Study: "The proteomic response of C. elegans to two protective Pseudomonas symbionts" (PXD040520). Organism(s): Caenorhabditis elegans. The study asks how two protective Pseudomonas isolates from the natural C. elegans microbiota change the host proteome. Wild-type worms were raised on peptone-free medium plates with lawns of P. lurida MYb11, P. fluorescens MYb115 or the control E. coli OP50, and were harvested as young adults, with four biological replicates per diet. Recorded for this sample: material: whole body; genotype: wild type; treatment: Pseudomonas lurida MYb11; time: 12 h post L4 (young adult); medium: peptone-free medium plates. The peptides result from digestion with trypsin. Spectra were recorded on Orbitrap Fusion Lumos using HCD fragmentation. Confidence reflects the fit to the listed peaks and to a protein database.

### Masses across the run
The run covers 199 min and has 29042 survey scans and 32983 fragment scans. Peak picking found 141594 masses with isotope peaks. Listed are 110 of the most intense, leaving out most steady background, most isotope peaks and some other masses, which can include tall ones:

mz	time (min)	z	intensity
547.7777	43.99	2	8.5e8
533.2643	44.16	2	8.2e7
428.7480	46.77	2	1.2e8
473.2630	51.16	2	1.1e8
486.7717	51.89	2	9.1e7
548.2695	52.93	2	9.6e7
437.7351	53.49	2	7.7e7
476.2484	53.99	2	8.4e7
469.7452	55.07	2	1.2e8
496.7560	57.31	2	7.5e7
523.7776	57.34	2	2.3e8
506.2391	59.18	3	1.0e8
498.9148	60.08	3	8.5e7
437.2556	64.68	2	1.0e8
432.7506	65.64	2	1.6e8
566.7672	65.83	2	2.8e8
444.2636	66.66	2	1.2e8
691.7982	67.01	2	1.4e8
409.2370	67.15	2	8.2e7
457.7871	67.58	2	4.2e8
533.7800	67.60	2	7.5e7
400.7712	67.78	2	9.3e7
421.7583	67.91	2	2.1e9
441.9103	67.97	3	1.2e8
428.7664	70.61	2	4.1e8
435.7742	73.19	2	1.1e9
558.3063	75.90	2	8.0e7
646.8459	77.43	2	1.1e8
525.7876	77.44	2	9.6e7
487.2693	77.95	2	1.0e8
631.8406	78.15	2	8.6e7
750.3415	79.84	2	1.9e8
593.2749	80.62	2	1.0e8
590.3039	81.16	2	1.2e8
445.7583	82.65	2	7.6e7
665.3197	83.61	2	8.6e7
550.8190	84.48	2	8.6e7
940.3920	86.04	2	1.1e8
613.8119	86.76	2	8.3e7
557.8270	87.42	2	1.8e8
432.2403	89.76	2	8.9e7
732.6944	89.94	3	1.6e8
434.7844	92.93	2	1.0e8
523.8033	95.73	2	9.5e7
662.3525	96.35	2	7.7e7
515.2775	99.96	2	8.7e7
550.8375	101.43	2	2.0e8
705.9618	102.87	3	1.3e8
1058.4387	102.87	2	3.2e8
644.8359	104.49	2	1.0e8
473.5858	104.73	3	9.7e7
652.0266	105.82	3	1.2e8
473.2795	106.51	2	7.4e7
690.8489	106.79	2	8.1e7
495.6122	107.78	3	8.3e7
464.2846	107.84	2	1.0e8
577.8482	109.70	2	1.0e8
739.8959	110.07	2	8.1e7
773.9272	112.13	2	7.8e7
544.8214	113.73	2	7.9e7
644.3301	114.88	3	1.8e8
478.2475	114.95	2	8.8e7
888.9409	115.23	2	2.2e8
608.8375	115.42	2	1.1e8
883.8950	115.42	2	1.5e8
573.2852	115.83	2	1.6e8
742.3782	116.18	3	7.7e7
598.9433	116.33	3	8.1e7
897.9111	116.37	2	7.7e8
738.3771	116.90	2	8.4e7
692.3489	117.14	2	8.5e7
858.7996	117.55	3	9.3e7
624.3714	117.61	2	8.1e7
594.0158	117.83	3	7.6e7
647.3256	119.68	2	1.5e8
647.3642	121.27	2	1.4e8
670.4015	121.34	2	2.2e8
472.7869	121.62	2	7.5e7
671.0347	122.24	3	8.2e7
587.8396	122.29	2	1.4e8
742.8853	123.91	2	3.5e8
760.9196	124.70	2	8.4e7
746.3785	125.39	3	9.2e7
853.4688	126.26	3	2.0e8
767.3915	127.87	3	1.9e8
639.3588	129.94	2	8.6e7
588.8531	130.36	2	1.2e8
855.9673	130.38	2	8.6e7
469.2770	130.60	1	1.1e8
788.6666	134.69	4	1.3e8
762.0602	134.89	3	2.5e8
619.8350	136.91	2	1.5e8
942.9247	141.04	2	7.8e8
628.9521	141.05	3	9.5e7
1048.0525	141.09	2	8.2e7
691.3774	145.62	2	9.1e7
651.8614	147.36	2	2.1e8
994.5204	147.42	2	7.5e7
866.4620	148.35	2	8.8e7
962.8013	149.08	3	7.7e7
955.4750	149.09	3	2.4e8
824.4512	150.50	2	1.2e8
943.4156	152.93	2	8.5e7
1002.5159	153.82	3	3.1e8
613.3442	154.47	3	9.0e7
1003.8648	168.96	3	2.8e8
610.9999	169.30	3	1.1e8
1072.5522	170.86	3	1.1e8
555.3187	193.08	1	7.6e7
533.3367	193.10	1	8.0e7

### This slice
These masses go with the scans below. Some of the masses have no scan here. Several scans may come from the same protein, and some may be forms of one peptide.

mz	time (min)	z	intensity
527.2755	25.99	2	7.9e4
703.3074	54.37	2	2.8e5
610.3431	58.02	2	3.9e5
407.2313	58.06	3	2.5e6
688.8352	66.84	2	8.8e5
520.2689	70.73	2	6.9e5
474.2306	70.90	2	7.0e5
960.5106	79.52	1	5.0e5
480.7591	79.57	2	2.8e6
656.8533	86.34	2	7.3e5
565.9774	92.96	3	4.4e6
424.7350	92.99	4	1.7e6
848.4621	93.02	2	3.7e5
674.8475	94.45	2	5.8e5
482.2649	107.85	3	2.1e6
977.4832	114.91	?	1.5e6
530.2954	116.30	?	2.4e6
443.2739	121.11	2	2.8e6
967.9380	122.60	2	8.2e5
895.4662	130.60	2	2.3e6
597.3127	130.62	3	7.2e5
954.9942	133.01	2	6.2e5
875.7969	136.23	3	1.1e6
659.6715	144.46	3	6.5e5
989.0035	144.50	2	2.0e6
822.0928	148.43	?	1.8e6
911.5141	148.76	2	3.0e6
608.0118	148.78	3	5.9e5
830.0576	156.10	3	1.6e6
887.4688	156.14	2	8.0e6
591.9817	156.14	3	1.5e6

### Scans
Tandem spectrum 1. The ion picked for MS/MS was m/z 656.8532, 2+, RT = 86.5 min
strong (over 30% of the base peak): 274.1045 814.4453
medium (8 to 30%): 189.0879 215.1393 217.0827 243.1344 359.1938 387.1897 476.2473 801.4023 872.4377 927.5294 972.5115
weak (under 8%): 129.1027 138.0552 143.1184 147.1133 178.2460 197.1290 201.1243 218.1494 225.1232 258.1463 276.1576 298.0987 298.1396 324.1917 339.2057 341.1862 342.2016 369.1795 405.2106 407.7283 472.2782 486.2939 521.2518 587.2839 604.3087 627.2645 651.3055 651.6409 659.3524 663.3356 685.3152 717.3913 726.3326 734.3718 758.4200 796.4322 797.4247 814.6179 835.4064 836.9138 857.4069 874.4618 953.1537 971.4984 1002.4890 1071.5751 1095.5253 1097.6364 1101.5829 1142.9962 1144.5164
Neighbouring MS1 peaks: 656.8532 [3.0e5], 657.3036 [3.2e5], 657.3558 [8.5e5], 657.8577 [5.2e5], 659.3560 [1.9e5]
Interpretation: ELVVAGEEPIEK (firm, 99%)
Annotation: y1+ at 147.11, y2+ at 276.16, y4+ at 486.29, y7+ at 801.40, y8+ at 872.44, y9+ at 971.50, b2+ at 243.13, b3+ at 342.20, y1-H2O+ at 129.10, y2-H2O+ at 258.15, b2-H2O+ at 225.12, b3-H2O+ at 324.19, a2+ at 215.14
Probably mixed in: SEGIIPIQAGSNK (2+, m/z 657.36): b2+ at 217.08, b3+ at 274.10, b4+ at 387.19, y4+ at 405.21, y5+ at 476.25, y6+ at 604.31, y7+ at 717.39, y8+ at 814.45, y9+ at 927.53, y11+ at 1097.64

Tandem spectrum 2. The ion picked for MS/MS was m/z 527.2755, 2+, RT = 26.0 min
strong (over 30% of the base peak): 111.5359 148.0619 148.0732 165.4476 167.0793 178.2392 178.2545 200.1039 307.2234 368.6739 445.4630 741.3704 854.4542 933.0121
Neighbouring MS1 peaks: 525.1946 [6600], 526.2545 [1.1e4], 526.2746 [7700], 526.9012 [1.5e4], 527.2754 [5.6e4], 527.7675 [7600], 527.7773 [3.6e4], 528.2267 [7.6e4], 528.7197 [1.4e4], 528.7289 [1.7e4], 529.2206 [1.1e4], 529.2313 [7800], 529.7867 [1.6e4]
Interpretation: AQLSHQVDR (good, 90%)
Annotation: y6+ at 741.37, y7+ at 854.45, b2+ at 200.10

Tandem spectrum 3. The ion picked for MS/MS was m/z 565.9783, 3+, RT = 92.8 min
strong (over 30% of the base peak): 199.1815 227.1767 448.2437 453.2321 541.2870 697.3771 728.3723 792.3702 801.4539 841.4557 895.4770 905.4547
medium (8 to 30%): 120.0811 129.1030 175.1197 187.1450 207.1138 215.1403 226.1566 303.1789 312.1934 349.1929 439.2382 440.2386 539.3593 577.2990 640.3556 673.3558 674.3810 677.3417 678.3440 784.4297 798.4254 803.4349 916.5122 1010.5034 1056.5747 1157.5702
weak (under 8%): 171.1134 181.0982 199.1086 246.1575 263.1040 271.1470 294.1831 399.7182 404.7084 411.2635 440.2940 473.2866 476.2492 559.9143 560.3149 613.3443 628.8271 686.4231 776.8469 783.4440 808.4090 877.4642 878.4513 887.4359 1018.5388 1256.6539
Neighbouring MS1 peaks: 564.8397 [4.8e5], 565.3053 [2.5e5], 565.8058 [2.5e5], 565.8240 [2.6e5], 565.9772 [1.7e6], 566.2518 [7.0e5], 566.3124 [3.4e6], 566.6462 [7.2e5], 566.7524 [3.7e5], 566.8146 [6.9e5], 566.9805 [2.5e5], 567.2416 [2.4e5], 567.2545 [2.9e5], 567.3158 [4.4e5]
Interpretation: KPTLVFDPTGVTHQR (firm, 99%)
Annotation: y1+ at 175.12, y2+ at 303.18, y3+ at 440.24, y4+ at 541.29, y4++ at 271.15, y5+ at 640.36, y6+ at 697.38, y6++ at 349.19, y7+ at 798.43, y7++ at 399.72, y8+ at 895.48, y8++ at 448.24, y9+ at 1010.50, y10+ at 1157.57, y11+ at 1256.65, y11++ at 628.83, b2+ at 226.16, b4+ at 440.29, b5+ at 539.36, b6+ at 686.42, b7+ at 801.45, b10+ at 1056.57, y8-H2O+ at 877.46, y8-NH3+ at 878.45, y8-H2O++ at 439.24, b7-H2O+ at 783.44, PT-CO internal at 171.11, PT-H2O internal at 181.10, TL-CO internal at 187.15, PT internal at 199.11, TL internal at 215.14, FD internal at 263.10, PTL-H2O internal at 294.18, PTL internal at 312.19, PTLV internal at 411.26, PTLVFD internal at 673.36, immonium F at 120.08

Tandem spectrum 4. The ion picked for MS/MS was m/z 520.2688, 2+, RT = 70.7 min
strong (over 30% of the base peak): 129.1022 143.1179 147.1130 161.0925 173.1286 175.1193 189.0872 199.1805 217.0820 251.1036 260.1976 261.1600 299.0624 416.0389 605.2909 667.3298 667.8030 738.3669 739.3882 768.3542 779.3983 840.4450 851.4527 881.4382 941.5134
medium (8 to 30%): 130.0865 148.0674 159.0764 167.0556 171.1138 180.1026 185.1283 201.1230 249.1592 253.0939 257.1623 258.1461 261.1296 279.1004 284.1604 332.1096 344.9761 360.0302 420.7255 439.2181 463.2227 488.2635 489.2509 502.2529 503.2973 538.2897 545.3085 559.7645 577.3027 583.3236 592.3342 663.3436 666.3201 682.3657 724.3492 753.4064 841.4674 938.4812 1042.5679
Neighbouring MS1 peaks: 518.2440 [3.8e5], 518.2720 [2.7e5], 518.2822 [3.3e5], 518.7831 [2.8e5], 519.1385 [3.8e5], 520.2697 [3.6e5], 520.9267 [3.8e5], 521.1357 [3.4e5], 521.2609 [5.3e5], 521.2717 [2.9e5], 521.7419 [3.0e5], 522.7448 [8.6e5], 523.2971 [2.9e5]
Interpretation: TSLAEVYEK (firm, 99%)
Annotation: y1+ at 147.11, y3+ at 439.22, y4+ at 538.29, y5+ at 667.33, y6+ at 738.37, y7+ at 851.45, y8+ at 938.48, b2+ at 189.09, b5+ at 502.25, y1-H2O+ at 129.10, y1-NH3+ at 130.09, y2-H2O+ at 258.15, b3-H2O+ at 284.16, a2+ at 161.09, AEVY internal at 463.22

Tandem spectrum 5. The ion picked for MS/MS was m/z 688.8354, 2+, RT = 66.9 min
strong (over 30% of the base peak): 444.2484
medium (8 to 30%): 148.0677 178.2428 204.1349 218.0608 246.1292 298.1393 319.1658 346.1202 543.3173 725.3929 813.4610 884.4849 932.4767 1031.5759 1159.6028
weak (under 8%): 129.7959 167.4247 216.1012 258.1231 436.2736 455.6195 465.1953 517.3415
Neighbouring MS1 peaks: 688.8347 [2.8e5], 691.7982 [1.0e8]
Interpretation: GC(+57.02)QFAAQAVPAEK (firm, 99%)
Annotation: y4+ at 444.25, y5+ at 543.32, y9+ at 884.48, b2+ at 218.06, b3+ at 346.12, y7-NH3+ at 725.39, PAE internal at 298.14

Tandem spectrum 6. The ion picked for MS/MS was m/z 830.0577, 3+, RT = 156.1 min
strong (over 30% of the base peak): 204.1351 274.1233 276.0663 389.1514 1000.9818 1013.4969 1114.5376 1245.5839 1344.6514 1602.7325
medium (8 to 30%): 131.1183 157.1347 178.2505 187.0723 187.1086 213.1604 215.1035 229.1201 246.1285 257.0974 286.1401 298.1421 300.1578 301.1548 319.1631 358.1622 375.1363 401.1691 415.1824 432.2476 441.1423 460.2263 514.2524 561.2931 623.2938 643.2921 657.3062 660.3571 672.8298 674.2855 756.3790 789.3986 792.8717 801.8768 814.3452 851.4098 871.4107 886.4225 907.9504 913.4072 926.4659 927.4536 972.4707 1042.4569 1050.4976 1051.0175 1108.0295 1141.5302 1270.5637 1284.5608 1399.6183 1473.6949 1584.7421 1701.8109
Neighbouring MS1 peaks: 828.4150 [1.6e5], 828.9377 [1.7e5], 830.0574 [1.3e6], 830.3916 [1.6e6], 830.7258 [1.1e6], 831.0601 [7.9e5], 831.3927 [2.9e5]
Interpretation: LC(+57.02)DVGEIVEEVMTSHEVELDGK (firm, 99%)
Annotation: y2+ at 204.14, y3+ at 319.16, y4+ at 432.25, y5+ at 561.29, y6+ at 660.36, y7+ at 789.40, y8+ at 926.47, y9+ at 1013.50, y10+ at 1114.54, y11+ at 1245.58, y11++ at 623.29, y12+ at 1344.65, y12++ at 672.83, y13+ at 1473.69, y14+ at 1602.73, y14++ at 801.88, y15+ at 1701.81, y15++ at 851.41, y16++ at 907.95, y17++ at 972.47, y18++ at 1000.98, y20++ at 1108.03, b2+ at 274.12, b3+ at 389.15, b6+ at 674.29, y2-NH3+ at 187.11, y3-H2O+ at 301.15, y14-H2O+ at 1584.74, y14-H2O++ at 792.87, a2+ at 246.13, GE internal at 187.07, IV internal at 213.16, DV internal at 215.10, VE internal at 229.12, C(+57.02)D internal at 276.07, VGE internal at 286.14, GEI internal at 300.16, VEE internal at 358.16, C(+57.02)DV internal at 375.14, DVGE internal at 401.17, ELDG internal at 415.18

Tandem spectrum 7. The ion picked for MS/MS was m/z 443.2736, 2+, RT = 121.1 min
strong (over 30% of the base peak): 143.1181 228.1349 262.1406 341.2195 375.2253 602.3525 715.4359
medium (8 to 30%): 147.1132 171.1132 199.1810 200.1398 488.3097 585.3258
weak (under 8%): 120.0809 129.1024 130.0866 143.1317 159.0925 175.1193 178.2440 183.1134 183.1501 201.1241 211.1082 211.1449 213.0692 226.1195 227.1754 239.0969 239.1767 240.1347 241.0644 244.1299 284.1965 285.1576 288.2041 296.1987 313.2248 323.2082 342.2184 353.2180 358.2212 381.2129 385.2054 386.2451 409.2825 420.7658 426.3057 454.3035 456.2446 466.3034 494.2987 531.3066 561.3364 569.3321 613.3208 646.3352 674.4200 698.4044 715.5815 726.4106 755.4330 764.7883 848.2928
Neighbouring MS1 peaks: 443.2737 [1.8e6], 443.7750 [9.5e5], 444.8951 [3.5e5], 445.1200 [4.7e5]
Interpretation: GLLNLIDK (firm, 99%)
Annotation: y1+ at 147.11, y2+ at 262.14, y3+ at 375.23, y4+ at 488.31, y5+ at 602.35, y6+ at 715.44, y6++ at 358.22, b2+ at 171.11, b3+ at 284.20, y1-H2O+ at 129.10, y1-NH3+ at 130.09, y2-H2O+ at 244.13, y5-NH3+ at 585.33, y6-NH3+ at 698.40, b4-NH3+ at 381.21, b5-NH3+ at 494.30, a2+ at 143.12, LL-CO internal at 199.18, LN-CO internal at 200.14, LL internal at 227.18, LN internal at 228.13, LLN internal at 341.22, LLNL internal at 454.30, NLID internal at 456.24

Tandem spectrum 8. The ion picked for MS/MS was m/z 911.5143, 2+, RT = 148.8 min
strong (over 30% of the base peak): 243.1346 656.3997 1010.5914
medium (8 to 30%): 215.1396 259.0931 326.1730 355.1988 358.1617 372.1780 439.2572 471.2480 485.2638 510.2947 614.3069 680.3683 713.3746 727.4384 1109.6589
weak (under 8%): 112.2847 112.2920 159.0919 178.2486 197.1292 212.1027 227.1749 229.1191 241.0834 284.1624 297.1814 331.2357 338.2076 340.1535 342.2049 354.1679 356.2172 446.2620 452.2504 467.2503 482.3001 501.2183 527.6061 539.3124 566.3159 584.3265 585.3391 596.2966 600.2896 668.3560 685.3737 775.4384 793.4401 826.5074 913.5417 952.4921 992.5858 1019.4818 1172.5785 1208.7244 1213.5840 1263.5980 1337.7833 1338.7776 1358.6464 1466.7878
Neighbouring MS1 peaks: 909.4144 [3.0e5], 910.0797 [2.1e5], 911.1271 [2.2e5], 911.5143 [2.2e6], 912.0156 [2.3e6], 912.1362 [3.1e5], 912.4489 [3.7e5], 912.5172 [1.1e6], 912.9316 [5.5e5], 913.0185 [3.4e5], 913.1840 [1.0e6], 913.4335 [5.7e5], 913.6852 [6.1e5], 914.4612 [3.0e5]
Interpretation: ELLEEVVPSVAPIDLAK (firm, 99%)
Annotation: y3+ at 331.24, y4+ at 446.26, y6+ at 656.40, y7+ at 727.44, y8+ at 826.51, y9+ at 913.54, y10+ at 1010.59, y11+ at 1109.66, y12+ at 1208.72, y13+ at 1337.78, b2+ at 243.13, b3+ at 356.22, b4+ at 485.26, b5+ at 614.31, b6+ at 713.37, y10-H2O+ at 992.59, b3-H2O+ at 338.21, b4-H2O+ at 467.25, b5-H2O+ at 596.30, a2+ at 215.14, VP internal at 197.13, LL internal at 227.17, EV internal at 229.12, EE-H2O internal at 241.08, EE internal at 259.09, VPS internal at 284.16, PID internal at 326.17, EEV-H2O internal at 340.15, IDL internal at 342.20, LEE-H2O internal at 354.17, PSVA internal at 355.20, EEV internal at 358.16, LEE internal at 372.18, PIDL internal at 439.26, PSVAP internal at 452.25, LEEV internal at 471.25, PIDLA internal at 510.29, y13+ 13C at 1338.78

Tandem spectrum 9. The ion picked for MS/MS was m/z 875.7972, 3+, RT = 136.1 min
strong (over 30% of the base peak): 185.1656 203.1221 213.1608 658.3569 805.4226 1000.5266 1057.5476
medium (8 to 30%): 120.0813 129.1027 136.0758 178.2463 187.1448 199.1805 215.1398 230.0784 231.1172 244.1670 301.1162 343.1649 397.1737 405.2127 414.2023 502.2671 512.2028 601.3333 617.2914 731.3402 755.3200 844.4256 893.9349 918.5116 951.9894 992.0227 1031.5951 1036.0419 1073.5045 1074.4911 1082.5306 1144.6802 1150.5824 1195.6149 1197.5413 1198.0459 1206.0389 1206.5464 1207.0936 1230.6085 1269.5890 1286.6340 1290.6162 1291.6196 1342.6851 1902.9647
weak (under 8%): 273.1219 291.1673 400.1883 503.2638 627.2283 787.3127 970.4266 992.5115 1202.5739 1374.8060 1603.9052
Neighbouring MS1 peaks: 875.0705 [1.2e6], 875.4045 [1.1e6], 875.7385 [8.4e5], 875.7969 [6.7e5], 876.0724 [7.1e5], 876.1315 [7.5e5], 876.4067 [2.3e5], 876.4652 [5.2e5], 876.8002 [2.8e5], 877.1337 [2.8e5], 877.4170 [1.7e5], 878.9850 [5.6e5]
Interpretation: VIIGGDAPPSDDDKTLLLFGPVNSGK (firm, 99%)
Annotation: y3+ at 291.17, y4+ at 405.21, y6+ at 601.33, y7+ at 658.36, y8+ at 805.42, y9+ at 918.51, y10+ at 1031.60, y11+ at 1144.68, y18++ at 951.99, y19++ at 1000.53, y20++ at 1036.04, y23++ at 1150.58, b2+ at 213.16, y1-H2O+ at 129.10, y19-NH3++ at 992.02, a2+ at 185.17, TL-CO internal at 187.14, TL internal at 215.14, GGD internal at 230.08, GGDA internal at 301.12, IGGD internal at 343.16, PPSD internal at 397.17, PPSDD internal at 512.20, PPSDDD internal at 627.23, immonium F at 120.08

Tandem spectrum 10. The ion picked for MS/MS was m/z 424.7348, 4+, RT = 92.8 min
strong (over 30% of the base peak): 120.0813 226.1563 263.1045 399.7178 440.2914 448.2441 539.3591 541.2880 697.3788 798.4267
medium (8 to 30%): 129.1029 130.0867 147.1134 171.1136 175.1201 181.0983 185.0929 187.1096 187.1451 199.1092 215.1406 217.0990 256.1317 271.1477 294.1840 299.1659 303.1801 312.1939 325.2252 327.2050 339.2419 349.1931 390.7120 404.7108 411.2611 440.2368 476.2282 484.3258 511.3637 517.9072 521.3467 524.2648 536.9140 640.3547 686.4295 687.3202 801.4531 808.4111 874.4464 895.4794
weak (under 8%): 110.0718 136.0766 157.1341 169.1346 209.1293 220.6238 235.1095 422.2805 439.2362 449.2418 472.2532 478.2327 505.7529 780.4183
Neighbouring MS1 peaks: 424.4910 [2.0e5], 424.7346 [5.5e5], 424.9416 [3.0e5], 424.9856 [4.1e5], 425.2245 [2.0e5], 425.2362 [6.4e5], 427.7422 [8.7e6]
Same neutral mass as scan 3, in a different charge state and at about the same time. Recurring here: scan 3's y4++, y5+, y6+, y6++, y7+, y7++, y8+ and y8++.
Interpretation: KPTLVFDPTGVTHQR (firm, 99%)
Annotation: y1+ at 175.12, y2+ at 303.18, y3+ at 440.24, y3++ at 220.62, y4+ at 541.29, y4++ at 271.15, y4+++ at 181.10, y5+ at 640.35, y6+ at 697.38, y6++ at 349.19, y7+ at 798.43, y7++ at 399.72, y8+ at 895.48, y8++ at 448.24, y8+++ at 299.17, y9++ at 505.75, b2+ at 226.16, b3+ at 327.21, b4+ at 440.29, b5+ at 539.36, b6+ at 686.43, b7+ at 801.45, y4-NH3+ at 524.26, y7-H2O+ at 780.42, y7-H2O++ at 390.71, y8-H2O++ at 439.24, b2-NH3+ at 209.13, b4-H2O+ at 422.28, b5-H2O+ at 521.35, a5+ at 511.36, PT-CO internal at 171.11, TL-CO internal at 187.15, PT internal at 199.11, TL internal at 215.14, FD-CO internal at 235.11, PTG internal at 256.13, FD internal at 263.10, PTL-H2O internal at 294.18, PTL internal at 312.19, PTLV internal at 411.26, immonium H at 110.07, immonium F at 120.08

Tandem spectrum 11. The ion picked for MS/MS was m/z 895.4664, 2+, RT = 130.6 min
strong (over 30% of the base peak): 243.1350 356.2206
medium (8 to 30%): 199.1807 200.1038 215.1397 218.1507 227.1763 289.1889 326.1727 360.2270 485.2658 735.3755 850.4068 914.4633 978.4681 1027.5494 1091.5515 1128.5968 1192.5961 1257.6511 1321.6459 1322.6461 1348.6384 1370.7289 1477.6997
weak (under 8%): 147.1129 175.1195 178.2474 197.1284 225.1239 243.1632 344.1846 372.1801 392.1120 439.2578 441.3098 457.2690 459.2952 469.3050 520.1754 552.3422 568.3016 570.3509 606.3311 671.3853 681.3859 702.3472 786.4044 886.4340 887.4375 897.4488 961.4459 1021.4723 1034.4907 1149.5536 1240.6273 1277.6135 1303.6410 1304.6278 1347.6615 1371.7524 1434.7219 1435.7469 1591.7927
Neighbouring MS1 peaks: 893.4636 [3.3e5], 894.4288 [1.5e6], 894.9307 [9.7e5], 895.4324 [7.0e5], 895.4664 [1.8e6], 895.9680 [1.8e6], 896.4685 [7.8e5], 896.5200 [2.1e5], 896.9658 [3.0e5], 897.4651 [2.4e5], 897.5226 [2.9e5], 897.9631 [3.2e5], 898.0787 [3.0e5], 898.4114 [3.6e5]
Interpretation: LEILETLQDEM(+15.99)VAAAK (firm, 99%)
Annotation: y1+ at 147.11, y2+ at 218.15, y3+ at 289.19, y4+ at 360.23, y5+ at 459.30, y6+ at 606.33, y7+ at 735.38, y8+ at 850.41, y9+ at 978.47, y10+ at 1091.55, y11+ at 1192.60, y12+ at 1321.65, y13+ at 1434.72, b2+ at 243.14, b3+ at 356.22, b4+ at 469.31, y8-CH4SO+ at 786.40, y9-CH4SO+ at 914.46, y9-NH3+ at 961.45, y10-CH4SO+ at 1027.55, y11-CH4SO+ at 1128.60, y12-H2O+ at 1303.64, y13-CH4SO+ at 1370.73, b2-H2O+ at 225.12, b6-H2O+ at 681.39, a2+ at 215.14, a4+ at 441.31, IL-CO internal at 199.18, IL internal at 227.18, LET-H2O internal at 326.17, LET internal at 344.18, DEM(+15.99) internal at 392.11, ILET internal at 457.27, EILE internal at 485.27, QDEM(+15.99) internal at 520.18, y12+ 13C at 1322.65

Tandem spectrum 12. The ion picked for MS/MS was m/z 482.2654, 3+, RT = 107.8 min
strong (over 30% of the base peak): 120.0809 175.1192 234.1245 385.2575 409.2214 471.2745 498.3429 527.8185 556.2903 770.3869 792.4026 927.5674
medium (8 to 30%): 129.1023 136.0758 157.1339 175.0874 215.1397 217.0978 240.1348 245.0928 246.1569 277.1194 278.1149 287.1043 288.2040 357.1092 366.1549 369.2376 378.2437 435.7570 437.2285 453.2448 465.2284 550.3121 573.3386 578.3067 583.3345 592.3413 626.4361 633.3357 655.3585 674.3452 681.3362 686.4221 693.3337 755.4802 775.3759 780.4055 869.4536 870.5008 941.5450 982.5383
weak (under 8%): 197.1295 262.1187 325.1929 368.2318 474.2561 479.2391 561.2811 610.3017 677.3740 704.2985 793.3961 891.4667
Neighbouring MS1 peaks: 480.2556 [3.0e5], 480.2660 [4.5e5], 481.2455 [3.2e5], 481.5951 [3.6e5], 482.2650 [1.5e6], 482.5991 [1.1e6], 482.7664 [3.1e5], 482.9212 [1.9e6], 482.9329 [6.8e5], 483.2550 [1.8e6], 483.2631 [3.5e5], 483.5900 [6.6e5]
Interpretation: NFELADEKIPLR (firm, 99%)
Annotation: y1+ at 175.12, y2+ at 288.20, y3+ at 385.26, y4+ at 498.34, y5+ at 626.44, y6+ at 755.48, y6++ at 378.24, y7+ at 870.50, y7++ at 435.76, y8+ at 941.55, y8++ at 471.27, y9++ at 527.82, y10++ at 592.34, b2+ at 262.12, y3-NH3+ at 368.23, y6-H2O++ at 369.24, y10-H2O++ at 583.33, b2-NH3+ at 245.09, b8-H2O++ at 465.23, a2+ at 234.12, FE internal at 277.12, immonium F at 120.08
Probably mixed in: VNNHLVDVFYAR (3+, m/z 482.92): y2+ at 246.16, y3+ at 409.22, y4+ at 556.29, b5+ at 578.31, y5+ at 655.36, b6+ at 677.37, y6+ at 770.39, b7+ at 792.40, y7+ at 869.45, b8+ at 891.47, y8+ at 982.54

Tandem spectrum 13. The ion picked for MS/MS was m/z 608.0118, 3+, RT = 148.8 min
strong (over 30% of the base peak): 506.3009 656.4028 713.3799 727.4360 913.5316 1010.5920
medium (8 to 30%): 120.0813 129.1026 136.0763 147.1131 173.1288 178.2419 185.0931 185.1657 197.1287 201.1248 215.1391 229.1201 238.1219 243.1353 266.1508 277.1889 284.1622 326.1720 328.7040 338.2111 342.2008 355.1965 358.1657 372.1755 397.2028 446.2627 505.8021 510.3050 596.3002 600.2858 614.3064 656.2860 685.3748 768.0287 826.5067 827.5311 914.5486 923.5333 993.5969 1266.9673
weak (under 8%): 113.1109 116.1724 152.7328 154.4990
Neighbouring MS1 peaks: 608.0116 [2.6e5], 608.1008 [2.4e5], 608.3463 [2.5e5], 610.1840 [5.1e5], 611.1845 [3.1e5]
Same neutral mass as scan 8, at another charge and at about the same time. Shared peaks include scan 8's b5+, b6+, y4+, y6+, y7+, y8+, y9+ and y10+.
Interpretation: ELLEEVVPSVAPIDLAK (firm, 99%)
Annotation: y1+ at 147.11, y4+ at 446.26, y6+ at 656.40, y6++ at 328.70, y7+ at 727.44, y8+ at 826.51, y9+ at 913.53, y10+ at 1010.59, y10++ at 505.80, b2+ at 243.14, b5+ at 614.31, b6+ at 713.38, y1-H2O+ at 129.10, y2-NH3+ at 201.12, b3-H2O+ at 338.21, b5-H2O+ at 596.30, a2+ at 215.14, a6+ at 685.37, PS internal at 185.09, VP internal at 197.13, EV internal at 229.12, VPS-H2O internal at 266.15, VPS internal at 284.16, PID internal at 326.17, IDL internal at 342.20, PSVA internal at 355.20, LEE internal at 372.18

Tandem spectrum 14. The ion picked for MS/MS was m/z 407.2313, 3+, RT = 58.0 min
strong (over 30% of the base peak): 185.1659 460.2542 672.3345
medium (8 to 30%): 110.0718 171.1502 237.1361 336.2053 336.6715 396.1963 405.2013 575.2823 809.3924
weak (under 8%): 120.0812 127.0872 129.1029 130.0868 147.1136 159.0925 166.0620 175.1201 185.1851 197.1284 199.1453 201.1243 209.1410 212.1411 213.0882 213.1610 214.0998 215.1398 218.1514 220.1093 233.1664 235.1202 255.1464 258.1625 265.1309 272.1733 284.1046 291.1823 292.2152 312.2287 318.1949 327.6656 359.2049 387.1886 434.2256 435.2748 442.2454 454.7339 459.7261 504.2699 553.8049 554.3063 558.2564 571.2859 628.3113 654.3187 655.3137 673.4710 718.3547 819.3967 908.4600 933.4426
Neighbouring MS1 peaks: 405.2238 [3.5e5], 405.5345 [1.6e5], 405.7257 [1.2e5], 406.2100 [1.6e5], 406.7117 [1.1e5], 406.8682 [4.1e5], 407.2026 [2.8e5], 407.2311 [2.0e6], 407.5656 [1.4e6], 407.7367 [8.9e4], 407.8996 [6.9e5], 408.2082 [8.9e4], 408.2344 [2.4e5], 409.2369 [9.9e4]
Interpretation: LVVVHPDTSPR (firm, 99%)
Annotation: y1+ at 175.12, y2+ at 272.17, y3+ at 359.20, y4+ at 460.25, y5+ at 575.28, y6+ at 672.33, y6++ at 336.67, y7+ at 809.39, y7++ at 405.20, y8+ at 908.46, y8++ at 454.73, y9++ at 504.27, y10++ at 553.80, b2+ at 213.16, b3+ at 312.23, y2-NH3+ at 255.15, y4-H2O+ at 442.25, y5-NH3+ at 558.26, y6-H2O+ at 654.32, y6-NH3+ at 655.31, y6-H2O++ at 327.67, y7-H2O++ at 396.20, a2+ at 185.17, VV-CO internal at 171.15, VV internal at 199.15, VH-CO internal at 209.14, PD internal at 213.09, HP internal at 235.12, VH internal at 237.14, VVH internal at 336.21, VVVH internal at 435.27, immonium H at 110.07, y10++ 13C at 554.31

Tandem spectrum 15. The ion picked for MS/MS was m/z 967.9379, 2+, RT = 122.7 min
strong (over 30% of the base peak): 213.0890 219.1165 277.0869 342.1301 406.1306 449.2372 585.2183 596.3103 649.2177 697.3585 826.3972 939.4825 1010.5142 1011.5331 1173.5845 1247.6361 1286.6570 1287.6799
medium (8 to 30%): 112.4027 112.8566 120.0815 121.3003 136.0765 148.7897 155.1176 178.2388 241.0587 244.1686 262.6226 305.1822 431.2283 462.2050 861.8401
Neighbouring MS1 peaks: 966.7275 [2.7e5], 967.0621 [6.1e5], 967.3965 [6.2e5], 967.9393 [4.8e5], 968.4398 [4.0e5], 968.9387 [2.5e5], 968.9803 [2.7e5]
Interpretation: M(+15.99)EENEIYAIETFGSTGK (firm, 99%)
Annotation: y3+ at 305.18, y5+ at 449.24, y6+ at 596.31, y7+ at 697.36, y8+ at 826.40, y9+ at 939.48, y10+ at 1010.51, y11+ at 1173.58, y12+ at 1286.66, b2+ at 277.09, b3+ at 406.13, b5+ at 649.22, y5-H2O+ at 431.23, b2-CH4SO+ at 213.09, b3-CH4SO+ at 342.13, b5-CH4SO+ at 585.22, immonium F at 120.08, immonium Y at 136.08

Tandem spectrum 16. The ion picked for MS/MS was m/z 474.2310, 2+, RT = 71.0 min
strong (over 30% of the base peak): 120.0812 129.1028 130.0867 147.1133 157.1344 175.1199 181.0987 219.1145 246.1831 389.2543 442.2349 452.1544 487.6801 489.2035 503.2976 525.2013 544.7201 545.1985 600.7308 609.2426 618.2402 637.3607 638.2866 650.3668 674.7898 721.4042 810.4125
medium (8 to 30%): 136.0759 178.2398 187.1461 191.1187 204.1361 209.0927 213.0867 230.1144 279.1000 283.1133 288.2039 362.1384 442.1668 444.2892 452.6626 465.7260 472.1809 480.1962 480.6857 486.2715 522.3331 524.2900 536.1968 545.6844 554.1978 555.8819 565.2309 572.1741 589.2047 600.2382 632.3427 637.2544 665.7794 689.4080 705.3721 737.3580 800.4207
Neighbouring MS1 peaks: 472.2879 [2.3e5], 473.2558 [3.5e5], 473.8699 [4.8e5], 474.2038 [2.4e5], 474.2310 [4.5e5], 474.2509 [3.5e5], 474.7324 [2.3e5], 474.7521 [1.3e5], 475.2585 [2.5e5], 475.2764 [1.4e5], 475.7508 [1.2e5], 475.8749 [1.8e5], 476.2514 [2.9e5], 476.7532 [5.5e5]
Interpretation: M(+15.99)YDYIVK (firm, 99%)
Annotation: y1+ at 147.11, y2+ at 246.18, y4+ at 522.33, y5+ at 637.36, y6+ at 800.42, b4+ at 589.20, y1-H2O+ at 129.10, y1-NH3+ at 130.09, b3-CH4SO+ at 362.14, b4-CH4SO+ at 525.20, b5-CH4SO+ at 638.29, b6-CH4SO+ at 737.36, a2+ at 283.11, precursor-CH4SO++ at 442.23, precursor-NH3++ at 465.73, immonium Y at 136.08

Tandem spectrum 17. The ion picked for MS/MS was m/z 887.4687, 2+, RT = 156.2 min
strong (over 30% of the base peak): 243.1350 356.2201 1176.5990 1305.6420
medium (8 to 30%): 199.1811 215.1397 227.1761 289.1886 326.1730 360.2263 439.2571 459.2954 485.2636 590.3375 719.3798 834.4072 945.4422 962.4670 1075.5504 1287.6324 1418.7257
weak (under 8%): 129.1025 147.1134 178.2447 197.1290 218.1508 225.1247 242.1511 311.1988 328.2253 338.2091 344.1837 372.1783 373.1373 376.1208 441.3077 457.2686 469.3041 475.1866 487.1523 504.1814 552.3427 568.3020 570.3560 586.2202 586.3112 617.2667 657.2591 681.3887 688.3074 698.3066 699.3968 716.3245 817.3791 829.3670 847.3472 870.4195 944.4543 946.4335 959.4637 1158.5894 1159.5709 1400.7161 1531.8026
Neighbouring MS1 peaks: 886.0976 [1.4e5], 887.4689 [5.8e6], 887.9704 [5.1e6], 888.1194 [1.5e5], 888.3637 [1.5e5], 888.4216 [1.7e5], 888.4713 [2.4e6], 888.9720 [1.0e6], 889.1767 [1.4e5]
Against scan 11, the neutral mass is about 16.00 Da lighter. Shared peaks include that scan's b2+, b3+, b4+, y1+, y2+, y3+, y4+ and y5+. Moved by the same mass: that scan's y6+ to 590.34, y7+ to 719.38, y8+ to 834.41, y9+ to 962.47, y10+ to 1075.55.
Interpretation: LEILETLQDEMVAAAK (firm, 99%)
Annotation: y1+ at 147.11, y2+ at 218.15, y3+ at 289.19, y4+ at 360.23, y5+ at 459.30, y6+ at 590.34, y7+ at 719.38, y8+ at 834.41, y9+ at 962.47, y10+ at 1075.55, y11+ at 1176.60, y12+ at 1305.64, y13+ at 1418.73, y14+ at 1531.80, b2+ at 243.14, b3+ at 356.22, b4+ at 469.30, b6+ at 699.40, y1-H2O+ at 129.10, y8-NH3+ at 817.38, y9-H2O+ at 944.45, y9-NH3+ at 945.44, y11-H2O+ at 1158.59, y11-NH3+ at 1159.57, y12-H2O+ at 1287.63, y13-H2O+ at 1400.72, b2-H2O+ at 225.12, b3-H2O+ at 338.21, b6-H2O+ at 681.39, a2+ at 215.14, a3+ at 328.23, a4+ at 441.31, IL-CO internal at 199.18, IL internal at 227.18, LQ internal at 242.15, LET-H2O internal at 326.17, LET internal at 344.18, QDE internal at 373.14, DEM internal at 376.12, ILET internal at 457.27, DEMV internal at 475.19, EILE internal at 485.26, QDEM internal at 504.18

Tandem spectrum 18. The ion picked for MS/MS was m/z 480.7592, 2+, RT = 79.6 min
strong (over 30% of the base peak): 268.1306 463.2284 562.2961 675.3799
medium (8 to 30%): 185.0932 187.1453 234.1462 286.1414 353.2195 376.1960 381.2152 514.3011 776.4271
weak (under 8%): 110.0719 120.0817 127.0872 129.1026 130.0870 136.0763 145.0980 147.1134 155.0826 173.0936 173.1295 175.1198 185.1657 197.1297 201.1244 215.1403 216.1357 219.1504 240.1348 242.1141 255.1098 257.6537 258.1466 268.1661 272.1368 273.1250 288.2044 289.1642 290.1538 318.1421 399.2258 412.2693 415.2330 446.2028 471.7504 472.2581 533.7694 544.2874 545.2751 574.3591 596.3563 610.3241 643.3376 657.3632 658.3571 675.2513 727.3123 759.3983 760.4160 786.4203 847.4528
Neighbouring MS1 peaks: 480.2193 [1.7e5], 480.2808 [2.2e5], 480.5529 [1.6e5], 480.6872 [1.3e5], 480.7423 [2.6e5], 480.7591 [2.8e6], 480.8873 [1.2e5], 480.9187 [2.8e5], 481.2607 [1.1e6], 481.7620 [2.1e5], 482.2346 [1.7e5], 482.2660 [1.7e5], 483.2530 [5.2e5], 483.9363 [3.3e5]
Interpretation: (+42.01)-AATLVSSNR (firm, 99%)
Annotation: y1+ at 175.12, y2+ at 289.16, y3+ at 376.20, y4+ at 463.23, y5+ at 562.30, y6+ at 675.38, y7+ at 776.43, b2+ at 185.09, b3+ at 286.14, b4+ at 399.23, y2-NH3+ at 272.14, y4-NH3+ at 446.20, y5-H2O+ at 544.29, y5-NH3+ at 545.28, y6-NH3+ at 658.36, y7-NH3+ at 759.40, y8-H2O++ at 415.23, b3-H2O+ at 268.13, b4-H2O+ at 381.22, a3+ at 258.15, AT-CO internal at 145.10, AT-H2O internal at 155.08, AT internal at 173.09, TL-CO internal at 187.15, TL-H2O internal at 197.13, TL internal at 215.14

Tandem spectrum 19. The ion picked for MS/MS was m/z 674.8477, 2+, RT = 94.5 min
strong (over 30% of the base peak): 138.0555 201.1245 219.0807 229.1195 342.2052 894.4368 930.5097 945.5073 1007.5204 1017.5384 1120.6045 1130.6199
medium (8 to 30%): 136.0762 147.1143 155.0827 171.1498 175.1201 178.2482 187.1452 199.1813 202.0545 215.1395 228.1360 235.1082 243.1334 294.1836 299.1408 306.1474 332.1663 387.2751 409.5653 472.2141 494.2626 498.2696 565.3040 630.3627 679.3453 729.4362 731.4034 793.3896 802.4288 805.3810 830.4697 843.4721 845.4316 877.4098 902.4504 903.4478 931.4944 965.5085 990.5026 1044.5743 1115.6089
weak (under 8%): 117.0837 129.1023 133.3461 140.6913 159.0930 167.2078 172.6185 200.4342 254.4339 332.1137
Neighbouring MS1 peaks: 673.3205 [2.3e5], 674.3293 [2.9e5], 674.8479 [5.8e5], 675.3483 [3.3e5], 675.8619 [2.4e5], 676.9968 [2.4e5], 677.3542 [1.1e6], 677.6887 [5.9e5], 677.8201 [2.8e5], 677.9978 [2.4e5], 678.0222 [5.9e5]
Interpretation: AM(+15.99)LSSNVQDLVR (firm, 99%)
Annotation: y1+ at 175.12, y3+ at 387.28, y5+ at 630.36, y6+ at 729.44, y7+ at 843.47, y8+ at 930.51, y9+ at 1017.54, y10+ at 1130.62, b2+ at 219.08, b3+ at 332.17, b2-CH4SO+ at 155.08
Probably mixed in: VEIITNNAAEFK (2+, m/z 674.86): y1+ at 147.11, b2+ at 229.12, y2+ at 294.18, b3+ at 342.21, y4+ at 494.26, y5+ at 565.30, y6+ at 679.35, y7+ at 793.39, y8+ at 894.44, y9+ at 1007.52, y10+ at 1120.60

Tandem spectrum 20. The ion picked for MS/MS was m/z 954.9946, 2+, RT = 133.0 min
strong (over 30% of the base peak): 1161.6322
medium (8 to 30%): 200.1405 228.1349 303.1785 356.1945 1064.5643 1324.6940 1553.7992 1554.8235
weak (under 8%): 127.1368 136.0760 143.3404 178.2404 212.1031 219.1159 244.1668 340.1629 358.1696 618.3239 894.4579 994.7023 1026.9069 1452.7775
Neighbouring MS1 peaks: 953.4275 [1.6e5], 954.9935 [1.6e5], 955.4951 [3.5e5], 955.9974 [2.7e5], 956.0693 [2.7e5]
Interpretation: NIQTQYPGIYILSDAGR (firm, 99%)
Annotation: y3+ at 303.18, y6+ at 618.32, y11+ at 1161.63, y12+ at 1324.69, y14+ at 1553.80, b2+ at 228.13, b3+ at 356.19, a2+ at 200.14, immonium Y at 136.08

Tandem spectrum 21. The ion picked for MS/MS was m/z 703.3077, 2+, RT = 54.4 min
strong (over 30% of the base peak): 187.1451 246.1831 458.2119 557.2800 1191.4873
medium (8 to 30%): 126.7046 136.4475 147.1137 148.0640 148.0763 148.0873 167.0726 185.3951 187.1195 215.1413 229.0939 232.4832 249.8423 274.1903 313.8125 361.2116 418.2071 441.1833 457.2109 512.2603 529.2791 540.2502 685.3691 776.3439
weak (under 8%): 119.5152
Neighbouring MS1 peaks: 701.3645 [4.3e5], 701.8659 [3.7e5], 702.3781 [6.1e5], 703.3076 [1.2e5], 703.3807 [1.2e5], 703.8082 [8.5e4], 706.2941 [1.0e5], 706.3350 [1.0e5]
Interpretation: TIGNDEEEEDRV (good, 90%)
Annotation: y2+ at 274.19, y6+ at 776.34, y10+ at 1191.49, b2+ at 215.14, a2+ at 187.15

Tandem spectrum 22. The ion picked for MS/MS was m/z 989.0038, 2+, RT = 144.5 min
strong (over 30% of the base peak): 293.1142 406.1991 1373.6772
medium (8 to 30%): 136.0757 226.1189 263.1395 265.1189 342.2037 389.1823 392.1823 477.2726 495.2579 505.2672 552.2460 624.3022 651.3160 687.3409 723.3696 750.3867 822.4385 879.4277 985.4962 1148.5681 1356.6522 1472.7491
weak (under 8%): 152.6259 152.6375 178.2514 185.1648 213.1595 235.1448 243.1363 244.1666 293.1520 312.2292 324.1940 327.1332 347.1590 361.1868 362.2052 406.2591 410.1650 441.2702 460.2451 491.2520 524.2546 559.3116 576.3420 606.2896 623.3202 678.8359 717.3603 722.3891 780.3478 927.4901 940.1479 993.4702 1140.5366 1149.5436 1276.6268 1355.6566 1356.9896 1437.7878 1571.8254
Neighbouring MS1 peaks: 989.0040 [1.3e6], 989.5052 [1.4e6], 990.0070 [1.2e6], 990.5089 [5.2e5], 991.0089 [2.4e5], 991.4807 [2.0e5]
Interpretation: YELVVPQYYVVENFSK (firm, 99%)
Annotation: y4+ at 495.26, y5+ at 624.30, y6+ at 723.37, y7+ at 822.44, y8+ at 985.50, y9+ at 1148.57, y10+ at 1276.63, y11+ at 1373.68, y11++ at 687.34, y12+ at 1472.75, y13+ at 1571.83, b2+ at 293.11, b3+ at 406.20, b4+ at 505.27, y5-H2O+ at 606.29, y11-H2O+ at 1355.66, y11-NH3+ at 1356.65, y11-NH3++ at 678.84, a2+ at 265.12, a4+ at 477.27, LV-CO internal at 185.16, LV internal at 213.16, PQ internal at 226.12, YV-CO internal at 235.14, EL internal at 243.14, YV internal at 263.14, LVV internal at 312.23, ELV-H2O internal at 324.19, YY internal at 327.13, ELV internal at 342.20, PQY internal at 389.18, ELVV internal at 441.27, YVVE internal at 491.25, PQYY internal at 552.25, PQYYV internal at 651.32, PQYYVV internal at 750.39, immonium Y at 136.08

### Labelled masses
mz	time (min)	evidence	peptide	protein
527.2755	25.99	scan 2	AQLSHQVDR	C18B2.5
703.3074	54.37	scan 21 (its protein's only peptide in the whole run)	TIGNDEEEEDRV	Major facilitator superfamily (MFS) profile domain-containing protein (G5EC34) (rests on one peptide)
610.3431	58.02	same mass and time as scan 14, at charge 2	LVVVHPDTSPR	S-formylglutathione hydrolase (G5EF86)
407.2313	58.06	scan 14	LVVVHPDTSPR	S-formylglutathione hydrolase (G5EF86)
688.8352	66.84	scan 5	GC(+57.02)QFAAQAVPAEK	rpoa-2
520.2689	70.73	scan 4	TSLAEVYEK	U3 small nucleolar ribonucleoprotein protein MPP10 (Q9XW58)
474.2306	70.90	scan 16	M(+15.99)YDYIVK	S-formylglutathione hydrolase (G5EF86)
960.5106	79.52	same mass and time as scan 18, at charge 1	(+42.01)-AATLVSSNR	S-formylglutathione hydrolase (G5EF86)
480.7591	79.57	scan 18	(+42.01)-AATLVSSNR	S-formylglutathione hydrolase (G5EF86)
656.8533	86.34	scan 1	ELVVAGEEPIEK	rpoa-2
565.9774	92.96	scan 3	KPTLVFDPTGVTHQR	Cytochrome c oxidase subunit 4 (P90860)
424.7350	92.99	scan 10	KPTLVFDPTGVTHQR	Cytochrome c oxidase subunit 4 (P90860)
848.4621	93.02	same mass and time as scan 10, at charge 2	KPTLVFDPTGVTHQR	Cytochrome c oxidase subunit 4 (P90860)
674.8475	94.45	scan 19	AM(+15.99)LSSNVQDLVR	cle-1
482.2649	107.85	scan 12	NFELADEKIPLR	map-2 (or a close relative)
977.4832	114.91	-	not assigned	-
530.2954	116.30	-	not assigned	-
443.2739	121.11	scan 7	GLLNLIDK	map-2
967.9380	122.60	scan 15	M(+15.99)EENEIYAIETFGSTGK	map-2 (or a close relative)
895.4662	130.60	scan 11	LEILETLQDEM(+15.99)VAAAK	Cytochrome c oxidase subunit 4 (P90860)
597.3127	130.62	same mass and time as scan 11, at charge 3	LEILETLQDEM(+15.99)VAAAK	Cytochrome c oxidase subunit 4 (P90860)
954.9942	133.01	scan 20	NIQTQYPGIYILSDAGR	rpoa-2
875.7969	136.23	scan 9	VIIGGDAPPSDDDKTLLLFGPVNSGK	C18B2.5
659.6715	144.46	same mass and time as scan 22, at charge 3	YELVVPQYYVVENFSK	C18B2.5
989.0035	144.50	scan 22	YELVVPQYYVVENFSK	C18B2.5
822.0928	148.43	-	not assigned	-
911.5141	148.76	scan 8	ELLEEVVPSVAPIDLAK	S-formylglutathione hydrolase (G5EF86)
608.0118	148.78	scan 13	ELLEEVVPSVAPIDLAK	S-formylglutathione hydrolase (G5EF86)
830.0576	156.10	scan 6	LC(+57.02)DVGEIVEEVMTSHEVELDGK	map-2
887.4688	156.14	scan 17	LEILETLQDEMVAAAK	Cytochrome c oxidase subunit 4 (P90860)
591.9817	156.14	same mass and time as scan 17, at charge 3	LEILETLQDEMVAAAK	Cytochrome c oxidase subunit 4 (P90860)

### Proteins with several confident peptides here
- Scans 1, 5 and 20: 3 peptides of DNA-directed RNA polymerase I subunit RPA2 homolog (rpoa-2, Q27493). These scans cover residues 20-32, 125-136 and 581-597 of its 1127 residues.
- Scans 2, 9 and 22: 3 peptides of G domain-containing protein (C18B2.5, H2KYV3). These scans cover residues 332-340, 432-447 and 454-479 of its 699 residues.
- Scans 3, 10, 11 and 17: 2 peptides of Cytochrome c oxidase subunit 4 (CELE_F36A2.7, P90860). These scans cover residues 132-162 of its 167 residues.
- Scans 6, 7, 12 and 15: 4 peptides of Methionine aminopeptidase 2 (map-2, H1UBK1). These scans cover residues 285-306, 343-359, 374-385 and 391-398 of its 468 residues. 2 of the peptides could also come from a close relative.
- Scans 8, 13, 14, 16 and 18: 4 peptides of S-formylglutathione hydrolase (CELE_Y48G10A.1, G5EF86). These scans cover residues 2-10, 76-86 and 120-143 of its 280 residues.